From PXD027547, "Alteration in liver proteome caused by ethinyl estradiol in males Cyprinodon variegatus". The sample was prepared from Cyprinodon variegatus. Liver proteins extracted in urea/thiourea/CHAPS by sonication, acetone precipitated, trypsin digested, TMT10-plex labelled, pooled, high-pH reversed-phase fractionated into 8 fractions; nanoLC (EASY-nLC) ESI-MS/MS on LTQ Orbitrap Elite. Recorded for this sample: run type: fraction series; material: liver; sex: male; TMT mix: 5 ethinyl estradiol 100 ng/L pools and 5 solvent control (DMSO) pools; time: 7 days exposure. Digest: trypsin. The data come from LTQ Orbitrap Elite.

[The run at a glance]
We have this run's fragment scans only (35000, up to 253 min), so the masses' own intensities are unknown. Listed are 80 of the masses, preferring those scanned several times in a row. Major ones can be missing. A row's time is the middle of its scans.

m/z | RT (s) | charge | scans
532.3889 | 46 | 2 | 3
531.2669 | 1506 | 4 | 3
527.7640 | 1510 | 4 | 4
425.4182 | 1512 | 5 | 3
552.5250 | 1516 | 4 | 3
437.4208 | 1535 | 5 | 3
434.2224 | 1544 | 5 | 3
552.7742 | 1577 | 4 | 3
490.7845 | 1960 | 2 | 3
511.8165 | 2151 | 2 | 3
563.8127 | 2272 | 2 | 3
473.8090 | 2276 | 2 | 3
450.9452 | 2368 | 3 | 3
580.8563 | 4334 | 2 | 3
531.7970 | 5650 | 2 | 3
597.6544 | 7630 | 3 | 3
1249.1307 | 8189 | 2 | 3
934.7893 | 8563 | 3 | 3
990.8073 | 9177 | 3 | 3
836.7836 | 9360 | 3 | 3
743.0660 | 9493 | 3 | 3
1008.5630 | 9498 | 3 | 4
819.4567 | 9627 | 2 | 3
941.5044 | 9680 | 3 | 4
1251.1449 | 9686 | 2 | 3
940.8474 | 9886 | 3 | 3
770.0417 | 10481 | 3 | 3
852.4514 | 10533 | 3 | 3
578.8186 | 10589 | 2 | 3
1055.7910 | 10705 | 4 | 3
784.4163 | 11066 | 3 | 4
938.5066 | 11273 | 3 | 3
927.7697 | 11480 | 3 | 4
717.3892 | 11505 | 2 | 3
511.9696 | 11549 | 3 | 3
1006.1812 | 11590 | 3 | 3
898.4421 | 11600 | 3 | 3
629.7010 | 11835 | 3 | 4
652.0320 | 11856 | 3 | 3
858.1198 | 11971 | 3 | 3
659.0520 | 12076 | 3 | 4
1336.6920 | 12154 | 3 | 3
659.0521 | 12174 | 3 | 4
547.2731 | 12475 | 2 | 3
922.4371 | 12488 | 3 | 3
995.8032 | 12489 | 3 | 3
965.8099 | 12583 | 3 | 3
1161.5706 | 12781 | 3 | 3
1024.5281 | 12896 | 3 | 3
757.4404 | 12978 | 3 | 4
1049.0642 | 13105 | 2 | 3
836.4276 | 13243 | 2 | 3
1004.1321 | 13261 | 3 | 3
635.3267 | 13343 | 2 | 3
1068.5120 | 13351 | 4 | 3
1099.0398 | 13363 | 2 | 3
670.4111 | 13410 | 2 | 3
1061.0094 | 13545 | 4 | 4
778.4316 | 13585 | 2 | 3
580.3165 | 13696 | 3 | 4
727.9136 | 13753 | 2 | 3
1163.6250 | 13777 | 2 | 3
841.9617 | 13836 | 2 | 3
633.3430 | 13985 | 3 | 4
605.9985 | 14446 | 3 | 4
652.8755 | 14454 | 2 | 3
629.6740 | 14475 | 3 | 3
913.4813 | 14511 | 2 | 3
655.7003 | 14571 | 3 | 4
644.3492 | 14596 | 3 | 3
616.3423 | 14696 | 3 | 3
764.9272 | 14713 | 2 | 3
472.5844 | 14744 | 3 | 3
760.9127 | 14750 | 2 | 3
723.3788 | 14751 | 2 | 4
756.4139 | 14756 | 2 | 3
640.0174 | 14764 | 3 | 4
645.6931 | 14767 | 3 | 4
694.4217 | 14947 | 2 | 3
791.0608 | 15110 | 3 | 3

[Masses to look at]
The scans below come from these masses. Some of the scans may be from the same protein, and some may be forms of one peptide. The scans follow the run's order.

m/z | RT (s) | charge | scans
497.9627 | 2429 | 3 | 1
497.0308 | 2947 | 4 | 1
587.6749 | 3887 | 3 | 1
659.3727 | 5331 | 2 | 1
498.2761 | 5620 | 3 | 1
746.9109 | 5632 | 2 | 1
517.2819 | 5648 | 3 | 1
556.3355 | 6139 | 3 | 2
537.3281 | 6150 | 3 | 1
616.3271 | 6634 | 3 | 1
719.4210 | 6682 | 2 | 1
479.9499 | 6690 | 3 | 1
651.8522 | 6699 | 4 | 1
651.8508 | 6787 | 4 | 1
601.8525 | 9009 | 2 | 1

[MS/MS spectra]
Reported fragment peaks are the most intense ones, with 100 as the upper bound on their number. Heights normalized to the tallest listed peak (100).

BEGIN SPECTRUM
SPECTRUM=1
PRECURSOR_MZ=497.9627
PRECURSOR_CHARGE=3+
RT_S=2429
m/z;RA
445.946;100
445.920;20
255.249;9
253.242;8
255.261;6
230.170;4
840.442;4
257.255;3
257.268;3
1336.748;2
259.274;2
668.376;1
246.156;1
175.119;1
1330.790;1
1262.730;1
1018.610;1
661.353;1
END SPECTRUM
Peaks accounted for:
* 175.119 = y1 +R
* 246.156 = y2 +A
* 661.353 = b4
* 1018.610 = b5 +K[TMT6plex]
* 230.170 = cleaved tag
Top candidate: K[TMT6plex]MGDK[TMT6plex]VEAR
P(correct): 70%
Other contenders: [TMT6plex]-KMGDK[TMT6plex]VEAR, 15%
The doubt is over which residue is modified.
Source protein: Pyruvate carboxylase (A0A3Q2FYH2)

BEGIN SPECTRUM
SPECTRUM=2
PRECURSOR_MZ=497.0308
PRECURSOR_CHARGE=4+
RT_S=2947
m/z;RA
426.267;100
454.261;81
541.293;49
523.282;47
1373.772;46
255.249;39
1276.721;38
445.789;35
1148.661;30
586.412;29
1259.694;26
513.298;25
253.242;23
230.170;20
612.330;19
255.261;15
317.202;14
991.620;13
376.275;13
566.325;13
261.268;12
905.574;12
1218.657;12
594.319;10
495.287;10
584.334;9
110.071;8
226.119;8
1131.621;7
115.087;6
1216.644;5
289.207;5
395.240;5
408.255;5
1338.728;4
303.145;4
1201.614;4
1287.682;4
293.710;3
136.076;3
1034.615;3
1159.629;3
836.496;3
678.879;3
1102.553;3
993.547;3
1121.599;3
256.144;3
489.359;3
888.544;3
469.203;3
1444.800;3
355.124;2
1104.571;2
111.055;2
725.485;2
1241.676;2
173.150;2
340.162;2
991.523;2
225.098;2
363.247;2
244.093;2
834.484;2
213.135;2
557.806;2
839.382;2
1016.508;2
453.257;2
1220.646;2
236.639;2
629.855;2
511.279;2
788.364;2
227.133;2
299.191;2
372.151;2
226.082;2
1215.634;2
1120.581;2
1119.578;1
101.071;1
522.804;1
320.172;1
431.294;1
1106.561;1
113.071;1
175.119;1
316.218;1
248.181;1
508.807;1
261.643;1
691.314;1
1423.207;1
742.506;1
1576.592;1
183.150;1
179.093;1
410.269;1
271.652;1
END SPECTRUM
Peaks accounted for:
* 376.275 = y1 +K[TMT6plex]
* 489.359 = y2 +I
* 586.412 = y3 +P
* 293.710 = y3²⁺
* 905.574 = y5 +YR
* 1034.615 = y6 +E
* 1148.661 = y7 +N
* 1276.721 = y8 +Q
* 1373.772 = y9 +P
* 1444.800 = y10 +A
* 317.202 = b1 +[TMT6plex]-S
* 454.261 = b2 +H
* 541.293 = b3 +S
* 612.330 = b4 +A
* 725.485 = y4-NH3
* 363.247 = y4-NH3²⁺
* 888.544 = y5-NH3
* 508.807 = y6-H2O²⁺
* 566.325 = y7-NH3²⁺
* 1259.694 = y8-NH3
* 629.855 = y8-H2O²⁺
* 678.879 = y9-NH3²⁺
* 523.282 = b3-H2O
* 594.319 = b4-H2O
* 289.207 = a1
* 426.267 = a2
* 513.298 = a3
* 584.334 = a4
* 225.098 = int HS
* 226.082 = int NE-H2O
* 226.119 = int PQ
* 244.093 = int NE
* 320.172 = int YR
* 340.162 = int PQN
* 372.151 = int QNE
* 469.203 = int PQNE
* 788.364 = int PQNEYR
* 101.071 = imm Q
* 110.071 = imm H
* 136.076 = imm Y
* 230.170 = cleaved tag
Top candidate: [TMT6plex]-SHSAPQNEYRPIK[TMT6plex]
P(correct): 99%
Source protein: Pyruvate carboxylase (A0A3Q2FYH2)

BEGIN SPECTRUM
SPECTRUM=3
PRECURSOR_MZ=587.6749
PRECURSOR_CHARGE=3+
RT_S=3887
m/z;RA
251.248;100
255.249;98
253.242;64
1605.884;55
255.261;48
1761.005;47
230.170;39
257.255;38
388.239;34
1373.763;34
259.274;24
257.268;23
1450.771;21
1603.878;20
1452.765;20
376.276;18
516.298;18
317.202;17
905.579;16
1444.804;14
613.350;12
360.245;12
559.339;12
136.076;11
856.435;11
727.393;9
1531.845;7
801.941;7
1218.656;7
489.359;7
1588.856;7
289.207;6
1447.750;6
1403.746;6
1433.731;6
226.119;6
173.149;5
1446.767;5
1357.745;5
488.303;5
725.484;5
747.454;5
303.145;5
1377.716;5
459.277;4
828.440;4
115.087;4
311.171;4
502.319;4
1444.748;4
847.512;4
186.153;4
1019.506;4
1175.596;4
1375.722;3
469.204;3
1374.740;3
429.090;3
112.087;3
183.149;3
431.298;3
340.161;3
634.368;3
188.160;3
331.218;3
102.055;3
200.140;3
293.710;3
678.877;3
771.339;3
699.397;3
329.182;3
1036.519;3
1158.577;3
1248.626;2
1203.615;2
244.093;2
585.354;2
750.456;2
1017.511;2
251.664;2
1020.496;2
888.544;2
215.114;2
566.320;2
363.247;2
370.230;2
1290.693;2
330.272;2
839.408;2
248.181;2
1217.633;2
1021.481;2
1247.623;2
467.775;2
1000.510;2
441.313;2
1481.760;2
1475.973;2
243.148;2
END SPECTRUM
Against scan 2, the neutral mass is about 224.09 Da lighter. Shared peaks include scan 2's b1, y1, y2, y3²⁺, y5, y9 and y10. Shifted by that mass: scan 2's b4 to 388.239 (b2 here).
Peaks accounted for:
* 376.276 = y1 +K[TMT6plex]
* 489.359 = y2 +I
* 293.710 = y3²⁺ +P
* 905.579 = y5 +YR
* 1373.763 = y9
* 1444.804 = y10 +A
* 317.202 = b1 +[TMT6plex]-S
* 388.239 = b2 +A
* 613.350 = b4 +PQ
* 727.393 = b5 +N
* 856.435 = b6 +E
* 1019.506 = b7 +Y
* 1175.596 = b8 +R
* 725.484 = y4-NH3
* 363.247 = y4-NH3²⁺
* 888.544 = y5-NH3
* 566.320 = y7-NH3²⁺
* 678.877 = y9-NH3²⁺
* 370.230 = b2-H2O
* 839.408 = b6-NH3
* 1158.577 = b8-NH3
* 289.207 = a1
* 360.245 = a2
* 585.354 = a4
* 699.397 = a5
* 828.440 = a6
* 1761.005 = parent
* 340.161 = int PQN
* 469.204 = int PQNE
* 102.055 = imm E
* 112.087 = imm R-NH3
* 136.076 = imm Y
* 230.170 = cleaved tag
Top candidate: [TMT6plex]-SAPQNEYRPIK[TMT6plex]
P(correct): 99%
Source protein: Pyruvate carboxylase (A0A3Q2FYH2)

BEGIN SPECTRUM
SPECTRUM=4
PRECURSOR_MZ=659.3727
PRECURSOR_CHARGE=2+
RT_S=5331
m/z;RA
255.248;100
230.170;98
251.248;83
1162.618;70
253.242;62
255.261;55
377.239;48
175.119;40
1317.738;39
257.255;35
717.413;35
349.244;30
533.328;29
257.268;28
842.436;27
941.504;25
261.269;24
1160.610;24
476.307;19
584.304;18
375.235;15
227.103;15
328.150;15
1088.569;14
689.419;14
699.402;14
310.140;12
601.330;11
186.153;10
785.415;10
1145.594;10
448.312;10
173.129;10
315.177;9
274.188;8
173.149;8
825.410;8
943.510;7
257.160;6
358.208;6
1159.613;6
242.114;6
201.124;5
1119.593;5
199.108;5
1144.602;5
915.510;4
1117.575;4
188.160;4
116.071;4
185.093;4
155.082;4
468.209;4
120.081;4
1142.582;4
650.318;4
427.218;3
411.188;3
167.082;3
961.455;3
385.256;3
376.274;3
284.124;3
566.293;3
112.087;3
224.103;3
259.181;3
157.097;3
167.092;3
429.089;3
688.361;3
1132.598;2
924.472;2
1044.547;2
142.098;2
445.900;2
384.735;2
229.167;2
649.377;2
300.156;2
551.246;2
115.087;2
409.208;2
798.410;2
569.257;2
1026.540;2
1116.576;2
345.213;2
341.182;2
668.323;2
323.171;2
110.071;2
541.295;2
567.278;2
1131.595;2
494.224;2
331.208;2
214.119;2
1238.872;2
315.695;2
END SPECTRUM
Peaks accounted for:
* 175.119 = y1 +R
* 274.188 = y2 +V
* 375.235 = y3 +T
* 601.330 = y5 +PE
* 688.361 = y6 +S
* 785.415 = y7 +P
* 842.436 = y8 +G
* 941.504 = y9 +V
* 377.239 = b1 +[TMT6plex]-F
* 476.307 = b2 +V
* 533.328 = b3 +G
* 717.413 = b5 +PS
* 943.510 = b7 +PE
* 1044.547 = b8 +T
* 257.160 = y2-NH3
* 358.208 = y3-NH3
* 584.304 = y5-NH3
* 825.410 = y8-NH3
* 924.472 = y9-NH3
* 699.402 = b5-H2O
* 1026.540 = b8-H2O
* 349.244 = a1
* 448.312 = a2
* 689.419 = a5
* 915.510 = a7
* 1317.738 = parent
* 224.103 = int GPS-H2O
* 242.114 = int GPS
* 310.140 = int PET-H2O
* 328.150 = int PET
* 341.182 = int VGPS
* 411.188 = int PSPE
* 427.218 = int PETV
* 112.087 = imm R-NH3
* 120.081 = imm F
* 230.170 = cleaved tag
Top candidate: [TMT6plex]-FVGPSPETVR
P(correct): 99%
Source protein: Pyruvate carboxylase (A0A3Q2FYH2)

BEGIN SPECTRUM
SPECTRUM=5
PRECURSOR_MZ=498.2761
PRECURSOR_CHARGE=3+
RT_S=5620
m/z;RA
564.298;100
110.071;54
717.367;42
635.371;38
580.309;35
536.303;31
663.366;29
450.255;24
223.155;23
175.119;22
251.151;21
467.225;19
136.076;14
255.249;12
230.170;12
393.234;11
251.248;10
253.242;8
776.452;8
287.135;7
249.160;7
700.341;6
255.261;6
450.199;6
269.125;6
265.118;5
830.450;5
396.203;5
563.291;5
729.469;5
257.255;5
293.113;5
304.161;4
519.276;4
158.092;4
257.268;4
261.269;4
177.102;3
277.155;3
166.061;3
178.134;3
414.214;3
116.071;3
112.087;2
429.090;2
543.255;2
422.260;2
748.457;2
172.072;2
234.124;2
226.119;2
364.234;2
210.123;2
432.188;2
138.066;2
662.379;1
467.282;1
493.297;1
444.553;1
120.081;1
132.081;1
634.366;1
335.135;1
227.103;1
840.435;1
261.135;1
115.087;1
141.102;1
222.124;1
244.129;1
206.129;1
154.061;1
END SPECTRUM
Peaks accounted for:
* 175.119 = y1 +R
* 304.161 = y2 +E
* 467.225 = y3 +Y
* 580.309 = y4 +L
* 717.367 = y5 +H
* 830.450 = y6 +I
* 393.234 = b1 +[TMT6plex]-Y
* 450.255 = b2 +G
* 564.298 = b3 +N
* 663.366 = b4 +V
* 776.452 = b5 +I
* 158.092 = y1-NH3
* 287.135 = y2-NH3
* 450.199 = y3-NH3
* 700.341 = y5-NH3
* 422.260 = a2
* 536.303 = a3
* 635.371 = a4
* 748.457 = a5
* 172.072 = int GN
* 223.155 = int IH-CO
* 249.160 = int LY-CO
* 251.151 = int IH
* 265.118 = int YE-CO
* 277.155 = int LY
* 293.113 = int YE
* 364.234 = int IHL
* 414.214 = int HLY
* 543.255 = int HLYE
* 110.071 = imm H
* 112.087 = imm R-NH3
* 136.076 = imm Y
* 230.170 = cleaved tag
Top candidate: [TMT6plex]-YGNVIHLYER
P(correct): 99%
Source protein: Pyruvate carboxylase (A0A3Q2FYH2)

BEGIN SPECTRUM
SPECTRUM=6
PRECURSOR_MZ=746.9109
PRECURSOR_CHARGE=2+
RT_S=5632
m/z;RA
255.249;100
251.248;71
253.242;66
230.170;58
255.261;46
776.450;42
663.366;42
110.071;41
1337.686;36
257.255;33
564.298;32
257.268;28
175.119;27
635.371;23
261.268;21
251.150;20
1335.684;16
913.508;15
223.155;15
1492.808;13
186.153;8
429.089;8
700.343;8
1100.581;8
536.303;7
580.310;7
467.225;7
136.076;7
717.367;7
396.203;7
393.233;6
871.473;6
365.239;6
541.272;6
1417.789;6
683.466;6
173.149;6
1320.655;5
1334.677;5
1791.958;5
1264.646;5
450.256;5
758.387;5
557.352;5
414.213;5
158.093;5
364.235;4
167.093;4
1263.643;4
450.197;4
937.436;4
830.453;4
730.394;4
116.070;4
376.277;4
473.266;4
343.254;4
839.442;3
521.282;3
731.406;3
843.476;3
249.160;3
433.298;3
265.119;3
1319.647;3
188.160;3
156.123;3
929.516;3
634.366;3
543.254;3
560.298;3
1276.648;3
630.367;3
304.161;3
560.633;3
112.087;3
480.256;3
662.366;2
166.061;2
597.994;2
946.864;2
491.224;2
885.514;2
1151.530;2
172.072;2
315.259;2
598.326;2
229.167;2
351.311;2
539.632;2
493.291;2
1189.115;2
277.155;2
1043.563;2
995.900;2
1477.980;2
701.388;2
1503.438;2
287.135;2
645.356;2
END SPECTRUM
Same neutral mass as scan 5, in a different charge state and at about the same time. Shared peaks include scan 5's b4, b5, y1, y2, y3, y4, y5 and y6.
Peaks accounted for:
* 175.119 = y1 +R
* 304.161 = y2 +E
* 467.225 = y3 +Y
* 580.310 = y4 +L
* 717.367 = y5 +H
* 830.453 = y6 +I
* 929.516 = y7 +V
* 1043.563 = y8 +N
* 1100.581 = y9 +G
* 393.233 = b1 +[TMT6plex]-Y
* 450.256 = b2 +G
* 564.298 = b3 +N
* 663.366 = b4 +V
* 776.450 = b5 +I
* 913.508 = b6 +H
* 158.093 = y1-NH3
* 287.135 = y2-NH3
* 450.197 = y3-NH3
* 700.343 = y5-NH3
* 645.356 = b4-H2O
* 365.239 = a1
* 536.303 = a3
* 635.371 = a4
* 885.514 = a6
* 1492.808 = parent
* 364.235 = int IHL
* 414.213 = int HLY
* 543.254 = int HLYE
* 110.071 = imm H
* 112.087 = imm R-NH3
* 136.076 = imm Y
* 230.170 = cleaved tag
Top candidate: [TMT6plex]-YGNVIHLYER
P(correct): 99%
Source protein: Pyruvate carboxylase (A0A3Q2FYH2)

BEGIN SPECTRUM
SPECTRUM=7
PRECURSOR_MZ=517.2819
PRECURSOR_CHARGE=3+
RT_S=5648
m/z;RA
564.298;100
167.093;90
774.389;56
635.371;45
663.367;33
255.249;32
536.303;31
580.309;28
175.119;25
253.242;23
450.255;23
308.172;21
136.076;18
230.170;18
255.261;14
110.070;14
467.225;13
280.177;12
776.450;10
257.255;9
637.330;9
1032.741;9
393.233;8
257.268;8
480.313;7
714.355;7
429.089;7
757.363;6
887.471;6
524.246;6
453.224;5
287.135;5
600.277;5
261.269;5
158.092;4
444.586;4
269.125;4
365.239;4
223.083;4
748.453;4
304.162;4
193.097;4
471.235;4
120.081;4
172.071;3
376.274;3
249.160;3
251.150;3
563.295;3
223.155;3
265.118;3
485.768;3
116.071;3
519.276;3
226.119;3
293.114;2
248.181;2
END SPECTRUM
Compared with scan 6, the neutral mass is about 57.02 Da heavier. Recurring here: that scan's b2, b3, b4, b5, y1, y2, y3 and y4. Shifted by that mass: that scan's y5 to 774.389, y6 to 887.471.
Peaks accounted for:
* 175.119 = y1 +R
* 304.162 = y2 +E
* 467.225 = y3 +Y
* 580.309 = y4 +L
* 774.389 = y5 +H[Carbamidomethyl]
* 887.471 = y6 +I
* 393.233 = b1 +[TMT6plex]-Y
* 450.255 = b2 +G
* 564.298 = b3 +N
* 663.367 = b4 +V
* 776.450 = b5 +I
* 485.768 = b6²⁺ +H[Carbamidomethyl]
* 158.092 = y1-NH3
* 287.135 = y2-NH3
* 757.363 = y5-NH3
* 365.239 = a1
* 536.303 = a3
* 635.371 = a4
* 748.453 = a5
* 172.071 = int GN
* 265.118 = int YE-CO
* 280.177 = int IH[Carbamidomethyl]-CO
* 293.114 = int YE
* 308.172 = int IH[Carbamidomethyl]
* 471.235 = int H[Carbamidomethyl]LY
* 600.277 = int H[Carbamidomethyl]LYE
* 110.070 = imm H
* 136.076 = imm Y
* 230.170 = cleaved tag
Top candidate: [TMT6plex]-YGNVIH[Carbamidomethyl]LYER
P(correct): 90%
Source protein: Pyruvate carboxylase (A0A3Q2FYH2)

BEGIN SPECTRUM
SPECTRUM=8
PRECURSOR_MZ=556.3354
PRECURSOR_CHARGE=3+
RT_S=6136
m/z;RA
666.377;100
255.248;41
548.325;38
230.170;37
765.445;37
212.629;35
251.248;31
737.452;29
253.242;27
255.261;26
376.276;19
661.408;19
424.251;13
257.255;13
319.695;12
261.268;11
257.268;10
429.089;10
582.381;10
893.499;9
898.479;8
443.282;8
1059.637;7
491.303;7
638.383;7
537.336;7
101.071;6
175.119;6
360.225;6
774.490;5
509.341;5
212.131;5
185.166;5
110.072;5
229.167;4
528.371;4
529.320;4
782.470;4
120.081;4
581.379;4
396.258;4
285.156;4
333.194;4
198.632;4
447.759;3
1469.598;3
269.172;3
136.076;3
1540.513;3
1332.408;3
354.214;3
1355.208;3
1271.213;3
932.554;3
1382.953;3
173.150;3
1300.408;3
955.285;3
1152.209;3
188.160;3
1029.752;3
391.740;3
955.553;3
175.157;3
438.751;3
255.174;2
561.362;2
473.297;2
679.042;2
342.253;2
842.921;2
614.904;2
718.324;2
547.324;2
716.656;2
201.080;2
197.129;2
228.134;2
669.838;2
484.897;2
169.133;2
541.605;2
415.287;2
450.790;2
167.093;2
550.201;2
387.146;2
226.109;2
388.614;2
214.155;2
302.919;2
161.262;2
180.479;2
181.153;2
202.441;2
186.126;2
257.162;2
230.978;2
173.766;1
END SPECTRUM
Peaks accounted for:
* 376.276 = y1 +K[TMT6plex]
* 491.303 = y2 +D
* 548.325 = y3 +G
* 661.408 = y4 +L
* 774.490 = y5 +I
* 424.251 = b1 +[TMT6plex]-H[Carbamidomethyl]
* 212.629 = b1²⁺
* 537.336 = b2 +I
* 269.172 = b2²⁺
* 666.377 = b3 +E
* 765.445 = b4 +V
* 893.499 = b5 +Q
* 473.297 = y2-H2O
* 396.258 = a1
* 509.341 = a2
* 638.383 = a3
* 737.452 = a4
* 228.134 = int VQ
* 101.071 = imm Q
* 110.072 = imm H
* 230.170 = cleaved tag
Top candidate: [TMT6plex]-H[Carbamidomethyl]IEVQILGDK[TMT6plex]
P(correct): 90%
Source protein: Pyruvate carboxylase (A0A3Q2FYH2)

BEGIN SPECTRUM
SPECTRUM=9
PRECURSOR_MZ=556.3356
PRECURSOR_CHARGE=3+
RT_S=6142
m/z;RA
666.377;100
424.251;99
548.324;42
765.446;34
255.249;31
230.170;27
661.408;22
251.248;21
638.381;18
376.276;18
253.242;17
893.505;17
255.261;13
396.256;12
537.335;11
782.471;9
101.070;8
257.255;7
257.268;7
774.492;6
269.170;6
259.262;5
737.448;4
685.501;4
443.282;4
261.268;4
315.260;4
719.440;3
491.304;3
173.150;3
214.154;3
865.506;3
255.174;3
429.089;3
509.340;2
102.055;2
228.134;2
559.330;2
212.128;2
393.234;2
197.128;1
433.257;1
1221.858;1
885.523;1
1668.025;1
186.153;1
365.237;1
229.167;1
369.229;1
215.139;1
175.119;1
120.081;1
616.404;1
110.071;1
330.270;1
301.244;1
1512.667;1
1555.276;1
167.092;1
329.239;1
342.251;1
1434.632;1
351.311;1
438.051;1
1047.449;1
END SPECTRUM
The same precursor as scan 8 and at about the same time. The peaks in common include scan 8's b3, b4, b5, y1, y2, y3, y4 and y5.
Peaks accounted for:
* 376.276 = y1 +K[TMT6plex]
* 491.304 = y2 +D
* 548.324 = y3 +G
* 661.408 = y4 +L
* 774.492 = y5 +I
* 424.251 = b1 +[TMT6plex]-H[Carbamidomethyl]
* 537.335 = b2 +I
* 269.170 = b2²⁺
* 666.377 = b3 +E
* 765.446 = b4 +V
* 893.505 = b5 +Q
* 885.523 = y6-NH3
* 396.256 = a1
* 509.340 = a2
* 638.381 = a3
* 737.448 = a4
* 865.506 = a5
* 228.134 = int VQ
* 101.070 = imm Q
* 102.055 = imm E
* 110.071 = imm H
* 230.170 = cleaved tag
Top candidate: [TMT6plex]-H[Carbamidomethyl]IEVQILGDK[TMT6plex]
P(correct): 90%
Source protein: Pyruvate carboxylase (A0A3Q2FYH2)

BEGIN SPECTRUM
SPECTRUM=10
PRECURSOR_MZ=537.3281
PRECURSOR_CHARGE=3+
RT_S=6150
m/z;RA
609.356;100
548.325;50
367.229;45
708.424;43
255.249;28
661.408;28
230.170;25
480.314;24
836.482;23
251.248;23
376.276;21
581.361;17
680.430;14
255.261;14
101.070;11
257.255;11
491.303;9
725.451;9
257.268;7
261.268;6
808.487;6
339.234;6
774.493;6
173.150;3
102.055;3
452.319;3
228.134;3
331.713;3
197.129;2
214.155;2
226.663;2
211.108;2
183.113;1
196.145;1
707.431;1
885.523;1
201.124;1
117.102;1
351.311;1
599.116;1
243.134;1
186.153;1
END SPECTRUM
Relative to scan 8, the neutral mass is about 57.02 Da lighter. The peaks in common include that scan's y1, y2, y3, y4 and y5. Moved by the same mass: scan 8's b1 to 367.229, b2 to 480.314, b3 to 609.356, b4 to 708.424, b5 to 836.482.
Peaks accounted for:
* 376.276 = y1 +K[TMT6plex]
* 491.303 = y2 +D
* 548.325 = y3 +G
* 661.408 = y4 +L
* 774.493 = y5 +I
* 367.229 = b1 +[TMT6plex]-H
* 480.314 = b2 +I
* 609.356 = b3 +E
* 708.424 = b4 +V
* 836.482 = b5 +Q
* 885.523 = y6-NH3
* 339.234 = a1
* 452.319 = a2
* 581.361 = a3
* 680.430 = a4
* 808.487 = a5
* 228.134 = int VQ
* 243.134 = int IE
* 101.070 = imm Q
* 102.055 = imm E
* 230.170 = cleaved tag
Top candidate: [TMT6plex]-HIEVQILGDK[TMT6plex]
P(correct): 99%
Source protein: Pyruvate carboxylase (A0A3Q2FYH2)

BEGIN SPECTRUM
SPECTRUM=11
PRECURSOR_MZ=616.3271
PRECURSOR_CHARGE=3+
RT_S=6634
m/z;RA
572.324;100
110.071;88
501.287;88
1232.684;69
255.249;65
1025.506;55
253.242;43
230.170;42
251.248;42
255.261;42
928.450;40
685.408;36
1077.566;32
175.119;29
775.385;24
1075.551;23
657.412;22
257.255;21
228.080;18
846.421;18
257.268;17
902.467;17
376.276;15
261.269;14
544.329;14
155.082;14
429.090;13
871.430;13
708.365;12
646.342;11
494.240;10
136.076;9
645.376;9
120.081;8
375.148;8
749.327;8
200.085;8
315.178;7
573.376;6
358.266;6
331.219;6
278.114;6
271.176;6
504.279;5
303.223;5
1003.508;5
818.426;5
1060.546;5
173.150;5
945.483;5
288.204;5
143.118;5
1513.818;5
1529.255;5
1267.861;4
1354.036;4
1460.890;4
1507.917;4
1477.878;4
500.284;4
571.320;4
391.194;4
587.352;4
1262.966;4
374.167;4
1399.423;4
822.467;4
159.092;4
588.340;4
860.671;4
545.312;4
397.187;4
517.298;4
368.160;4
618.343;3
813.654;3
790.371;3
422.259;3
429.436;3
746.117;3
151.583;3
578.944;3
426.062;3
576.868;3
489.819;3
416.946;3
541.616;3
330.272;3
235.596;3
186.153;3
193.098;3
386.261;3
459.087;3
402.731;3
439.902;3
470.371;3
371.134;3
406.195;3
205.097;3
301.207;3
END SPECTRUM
Peaks accounted for:
* 175.119 = y1 +R
* 391.194 = y3 +SE
* 504.279 = y4 +L
* 708.365 = y6 +GF
* 871.430 = y7 +Y
* 928.450 = y8 +G
* 1025.506 = y9 +P
* 386.261 = b2 +[TMT6plex]-GV
* 501.287 = b3 +D
* 572.324 = b4 +A
* 685.408 = b5 +I
* 822.467 = b6 +H
* 374.167 = y3-NH3
* 402.731 = b6-H2O²⁺
* 358.266 = a2
* 544.329 = a4
* 657.412 = a5
* 278.114 = int GYG
* 368.160 = int YGF
* 110.071 = imm H
* 120.081 = imm F
* 136.076 = imm Y
* 230.170 = cleaved tag
Top candidate: [TMT6plex]-GVDAIHPGYGFLSER
P(correct): 99%
Source protein: Pyruvate carboxylase (A0A3Q2FYH2)

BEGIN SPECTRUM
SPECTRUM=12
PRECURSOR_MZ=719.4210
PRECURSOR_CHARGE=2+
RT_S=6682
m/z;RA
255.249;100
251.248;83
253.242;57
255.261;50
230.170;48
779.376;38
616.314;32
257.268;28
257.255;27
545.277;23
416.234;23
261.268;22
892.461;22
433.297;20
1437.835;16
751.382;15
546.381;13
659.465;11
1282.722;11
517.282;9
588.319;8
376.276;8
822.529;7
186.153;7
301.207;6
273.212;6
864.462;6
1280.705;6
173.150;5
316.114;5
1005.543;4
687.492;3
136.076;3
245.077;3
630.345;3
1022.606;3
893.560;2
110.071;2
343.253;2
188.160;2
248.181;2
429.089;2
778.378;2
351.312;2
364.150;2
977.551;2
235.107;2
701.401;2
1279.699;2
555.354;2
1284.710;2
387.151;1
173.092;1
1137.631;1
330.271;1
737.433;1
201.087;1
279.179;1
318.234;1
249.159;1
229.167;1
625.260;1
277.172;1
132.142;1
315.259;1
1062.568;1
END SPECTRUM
Peaks accounted for:
* 376.276 = y1 +K[TMT6plex]
* 433.297 = y2 +G
* 546.381 = y3 +I
* 659.465 = y4 +L
* 822.529 = y5 +Y
* 893.560 = y6 +A
* 1022.606 = y7 +E
* 1137.631 = y8 +D
* 301.207 = b1 +[TMT6plex]-A
* 416.234 = b2 +D
* 545.277 = b3 +E
* 616.314 = b4 +A
* 779.376 = b5 +Y
* 892.461 = b6 +L
* 1005.543 = b7 +I
* 1062.568 = b8 +G
* 273.212 = a1
* 517.282 = a3
* 588.319 = a4
* 751.382 = a5
* 864.462 = a6
* 977.551 = a7
* 1437.835 = parent
* 316.114 = int DEA
* 364.150 = int EAY
* 136.076 = imm Y
* 230.170 = cleaved tag
Top candidate: [TMT6plex]-ADEAYLIGK[TMT6plex]
P(correct): 99%
Source protein: Pyruvate carboxylase (A0A3Q2FYH2)

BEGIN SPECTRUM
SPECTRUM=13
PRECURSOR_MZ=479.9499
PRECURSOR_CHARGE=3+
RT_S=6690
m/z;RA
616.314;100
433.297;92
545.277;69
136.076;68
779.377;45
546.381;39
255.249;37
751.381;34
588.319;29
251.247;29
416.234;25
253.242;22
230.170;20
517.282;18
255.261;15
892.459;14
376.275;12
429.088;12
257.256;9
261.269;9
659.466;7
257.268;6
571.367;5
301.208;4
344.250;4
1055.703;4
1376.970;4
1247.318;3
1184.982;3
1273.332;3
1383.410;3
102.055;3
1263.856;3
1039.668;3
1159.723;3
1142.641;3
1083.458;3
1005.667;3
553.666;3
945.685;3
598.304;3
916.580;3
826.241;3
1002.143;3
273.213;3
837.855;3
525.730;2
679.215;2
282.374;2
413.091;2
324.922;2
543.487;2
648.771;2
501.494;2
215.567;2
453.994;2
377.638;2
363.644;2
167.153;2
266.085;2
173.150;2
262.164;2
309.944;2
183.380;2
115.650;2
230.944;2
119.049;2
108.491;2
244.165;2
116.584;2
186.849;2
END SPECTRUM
Same neutral mass as scan 12, at another charge and at about the same time. Recurring here: scan 12's b3, b4, b5, b6, y1, y2, y3 and y4.
Peaks accounted for:
* 376.275 = y1 +K[TMT6plex]
* 433.297 = y2 +G
* 546.381 = y3 +I
* 659.466 = y4 +L
* 301.208 = b1 +[TMT6plex]-A
* 416.234 = b2 +D
* 545.277 = b3 +E
* 616.314 = b4 +A
* 779.377 = b5 +Y
* 892.459 = b6 +L
* 598.304 = b4-H2O
* 273.213 = a1
* 517.282 = a3
* 588.319 = a4
* 751.381 = a5
* 102.055 = imm E
* 136.076 = imm Y
* 230.170 = cleaved tag
Top candidate: [TMT6plex]-ADEAYLIGK[TMT6plex]
P(correct): 99%
Source protein: Pyruvate carboxylase (A0A3Q2FYH2)

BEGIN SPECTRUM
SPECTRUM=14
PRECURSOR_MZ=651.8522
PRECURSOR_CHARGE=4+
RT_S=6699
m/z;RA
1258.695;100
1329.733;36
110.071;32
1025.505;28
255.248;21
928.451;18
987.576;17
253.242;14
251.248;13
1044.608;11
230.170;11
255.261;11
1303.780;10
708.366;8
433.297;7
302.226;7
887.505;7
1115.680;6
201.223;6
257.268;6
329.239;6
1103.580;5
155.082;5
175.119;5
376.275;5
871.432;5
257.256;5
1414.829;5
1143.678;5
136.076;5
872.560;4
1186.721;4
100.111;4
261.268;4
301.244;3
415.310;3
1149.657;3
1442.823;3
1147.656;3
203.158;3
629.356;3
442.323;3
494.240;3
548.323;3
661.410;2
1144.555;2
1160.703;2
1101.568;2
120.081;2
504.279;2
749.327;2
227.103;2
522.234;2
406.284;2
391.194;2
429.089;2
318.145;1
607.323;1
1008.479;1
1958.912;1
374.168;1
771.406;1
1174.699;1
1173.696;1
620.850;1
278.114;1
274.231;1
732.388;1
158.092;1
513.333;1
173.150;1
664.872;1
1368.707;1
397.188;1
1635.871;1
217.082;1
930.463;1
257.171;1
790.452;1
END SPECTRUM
Compared with scan 11, the neutral mass is about 757.42 Da heavier. Recurring here: scan 11's y1, y3, y4, y6, y7, y8 and y9. Moved by the same mass: scan 11's b2 to 1143.678 (b7 here), b3 to 1258.695 (b8 here), b4 to 1329.733 (b9 here), b5 to 1442.823 (b10 here).
Peaks accounted for:
* 175.119 = y1 +R
* 391.194 = y3 +SE
* 504.279 = y4 +L
* 708.366 = y6 +GF
* 871.432 = y7 +Y
* 928.451 = y8 +G
* 1025.505 = y9 +P
* 329.239 = b1 +[TMT6plex]-V
* 872.560 = b4 +AK[TMT6plex]D
* 1044.608 = b6 +N[Deamidated]G
* 1143.678 = b7 +V
* 1258.695 = b8 +D
* 1329.733 = b9 +A
* 1442.823 = b10 +I
* 790.452 = b11²⁺ +H
* 158.092 = y1-NH3
* 374.168 = y3-NH3
* 1008.479 = y9-NH3
* 1144.555 = y10-H2O
* 620.850 = b8-H2O²⁺
* 301.244 = a1
* 1115.680 = a7
* 1414.829 = a10
* 155.082 = int PG
* 217.082 = int SE
* 278.114 = int GYG
* 318.145 = int PGY
* 522.234 = int PGYGF
* 110.071 = imm H
* 120.081 = imm F
* 136.076 = imm Y
* 230.170 = cleaved tag
Top candidate: [TMT6plex]-VAK[TMT6plex]DN[Deamidated]GVDAIHPGYGFLSER
P(correct): 98%
Source protein: Pyruvate carboxylase (A0A3Q2FYH2)

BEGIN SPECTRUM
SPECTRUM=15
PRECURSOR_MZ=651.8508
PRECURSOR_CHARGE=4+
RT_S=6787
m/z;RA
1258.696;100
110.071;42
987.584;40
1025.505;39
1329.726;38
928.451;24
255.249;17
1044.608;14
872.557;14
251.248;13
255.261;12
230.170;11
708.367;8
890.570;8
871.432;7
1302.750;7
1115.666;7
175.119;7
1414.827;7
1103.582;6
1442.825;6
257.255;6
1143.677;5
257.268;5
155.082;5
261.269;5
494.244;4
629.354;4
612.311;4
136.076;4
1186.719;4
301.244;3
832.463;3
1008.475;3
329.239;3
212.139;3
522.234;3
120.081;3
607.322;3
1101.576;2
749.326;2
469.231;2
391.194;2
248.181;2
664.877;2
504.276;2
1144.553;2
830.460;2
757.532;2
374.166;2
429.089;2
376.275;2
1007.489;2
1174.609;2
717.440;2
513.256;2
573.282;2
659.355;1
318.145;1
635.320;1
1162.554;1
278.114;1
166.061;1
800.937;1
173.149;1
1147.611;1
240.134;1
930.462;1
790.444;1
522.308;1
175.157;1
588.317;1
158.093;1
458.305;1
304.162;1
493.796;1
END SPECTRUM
Same precursor as scan 14. The peaks in common include scan 14's b11²⁺, y1, y3, y4, y6, y7, y8 and y9.
Peaks accounted for:
* 175.119 = y1 +R
* 304.162 = y2 +E
* 391.194 = y3 +S
* 504.276 = y4 +L
* 708.367 = y6 +GF
* 871.432 = y7 +Y
* 928.451 = y8 +G
* 1025.505 = y9 +P
* 513.256 = y9²⁺
* 1162.554 = y10 +H
* 329.239 = b1 +[TMT6plex]-V
* 757.532 = b3 +AK[TMT6plex]
* 872.557 = b4 +D
* 987.584 = b5 +N[Deamidated]
* 1044.608 = b6 +G
* 1143.677 = b7 +V
* 1258.696 = b8 +D
* 1442.825 = b10 +AI
* 790.444 = b11²⁺ +H
* 158.093 = y1-NH3
* 374.166 = y3-NH3
* 1007.489 = y9-H2O
* 1008.475 = y9-NH3
* 1144.553 = y10-H2O
* 830.460 = b12-NH3²⁺
* 301.244 = a1
* 1414.827 = a10
* 155.082 = int PG
* 278.114 = int GYG
* 318.145 = int PGY
* 522.234 = int PGYGF
* 588.317 = int K[TMT6plex]DN[Deamidated]
* 635.320 = int PGYGFL
* 659.355 = int AK[TMT6plex]DN[Deamidated]
* 110.071 = imm H
* 120.081 = imm F
* 136.076 = imm Y
* 230.170 = cleaved tag
Top candidate: [TMT6plex]-VAK[TMT6plex]DN[Deamidated]GVDAIHPGYGFLSER
P(correct): 98%
Source protein: Pyruvate carboxylase (A0A3Q2FYH2)

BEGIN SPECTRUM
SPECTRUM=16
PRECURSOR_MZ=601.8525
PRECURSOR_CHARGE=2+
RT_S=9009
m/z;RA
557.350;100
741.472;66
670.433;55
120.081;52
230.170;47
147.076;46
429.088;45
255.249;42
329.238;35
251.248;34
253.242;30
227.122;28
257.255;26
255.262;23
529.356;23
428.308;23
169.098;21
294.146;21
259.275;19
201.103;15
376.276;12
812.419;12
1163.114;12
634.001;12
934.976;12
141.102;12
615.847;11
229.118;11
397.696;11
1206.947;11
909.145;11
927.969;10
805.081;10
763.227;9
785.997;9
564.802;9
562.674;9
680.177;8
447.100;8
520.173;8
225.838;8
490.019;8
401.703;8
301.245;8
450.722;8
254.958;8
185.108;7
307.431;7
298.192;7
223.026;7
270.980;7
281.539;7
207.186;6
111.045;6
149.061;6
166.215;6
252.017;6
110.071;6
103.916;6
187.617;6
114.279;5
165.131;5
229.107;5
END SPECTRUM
Peaks accounted for:
* 147.076 = y1 +Q
* 294.146 = y2 +F
* 329.238 = b1 +[TMT6plex]-V
* 428.308 = b2 +V
* 557.350 = b3 +E
* 670.433 = b4 +I
* 741.472 = b5 +A
* 301.245 = a1
* 529.356 = a3
* 120.081 = imm F
* 230.170 = cleaved tag
Top candidate: [TMT6plex]-VVEIAPAFQ
P(correct): 99%
Source protein: Pyruvate carboxylase (A0A3Q2FYH2)

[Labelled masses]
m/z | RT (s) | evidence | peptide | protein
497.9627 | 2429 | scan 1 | K[TMT6plex]MGDK[TMT6plex]VEAR (site uncertain) | Pyruvate carboxylase (A0A3Q2FYH2)
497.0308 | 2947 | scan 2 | [TMT6plex]-SHSAPQNEYRPIK[TMT6plex] | Pyruvate carboxylase (A0A3Q2FYH2)
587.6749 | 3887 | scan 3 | [TMT6plex]-SAPQNEYRPIK[TMT6plex] | Pyruvate carboxylase (A0A3Q2FYH2)
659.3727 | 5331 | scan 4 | [TMT6plex]-FVGPSPETVR | Pyruvate carboxylase (A0A3Q2FYH2)
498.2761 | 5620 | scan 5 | [TMT6plex]-YGNVIHLYER | Pyruvate carboxylase (A0A3Q2FYH2)
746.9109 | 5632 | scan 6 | [TMT6plex]-YGNVIHLYER | Pyruvate carboxylase (A0A3Q2FYH2)
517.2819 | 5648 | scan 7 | [TMT6plex]-YGNVIH[Carbamidomethyl]LYER | Pyruvate carboxylase (A0A3Q2FYH2)
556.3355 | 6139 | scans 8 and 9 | [TMT6plex]-H[Carbamidomethyl]IEVQILGDK[TMT6plex] | Pyruvate carboxylase (A0A3Q2FYH2)
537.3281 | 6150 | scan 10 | [TMT6plex]-HIEVQILGDK[TMT6plex] | Pyruvate carboxylase (A0A3Q2FYH2)
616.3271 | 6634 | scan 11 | [TMT6plex]-GVDAIHPGYGFLSER | Pyruvate carboxylase (A0A3Q2FYH2)
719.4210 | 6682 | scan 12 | [TMT6plex]-ADEAYLIGK[TMT6plex] | Pyruvate carboxylase (A0A3Q2FYH2)
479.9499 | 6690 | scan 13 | [TMT6plex]-ADEAYLIGK[TMT6plex] | Pyruvate carboxylase (A0A3Q2FYH2)
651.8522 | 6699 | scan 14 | [TMT6plex]-VAK[TMT6plex]DN[Deamidated]GVDAIHPGYGFLSER | Pyruvate carboxylase (A0A3Q2FYH2)
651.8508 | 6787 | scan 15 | [TMT6plex]-VAK[TMT6plex]DN[Deamidated]GVDAIHPGYGFLSER | Pyruvate carboxylase (A0A3Q2FYH2)
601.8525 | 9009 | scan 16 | [TMT6plex]-VVEIAPAFQ | Pyruvate carboxylase (A0A3Q2FYH2)

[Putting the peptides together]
- Scans 1, 2, 3, 4, 5, 6, 7, 8, 9, 10, 11, 12, 13, 14, 15 and 16: 10 peptides of Pyruvate carboxylase (A0A3Q2FYH2). These scans cover residues 27-39, 81-89, 106-125, 139-157, 245-264 and 275-283 of its 1180 residues.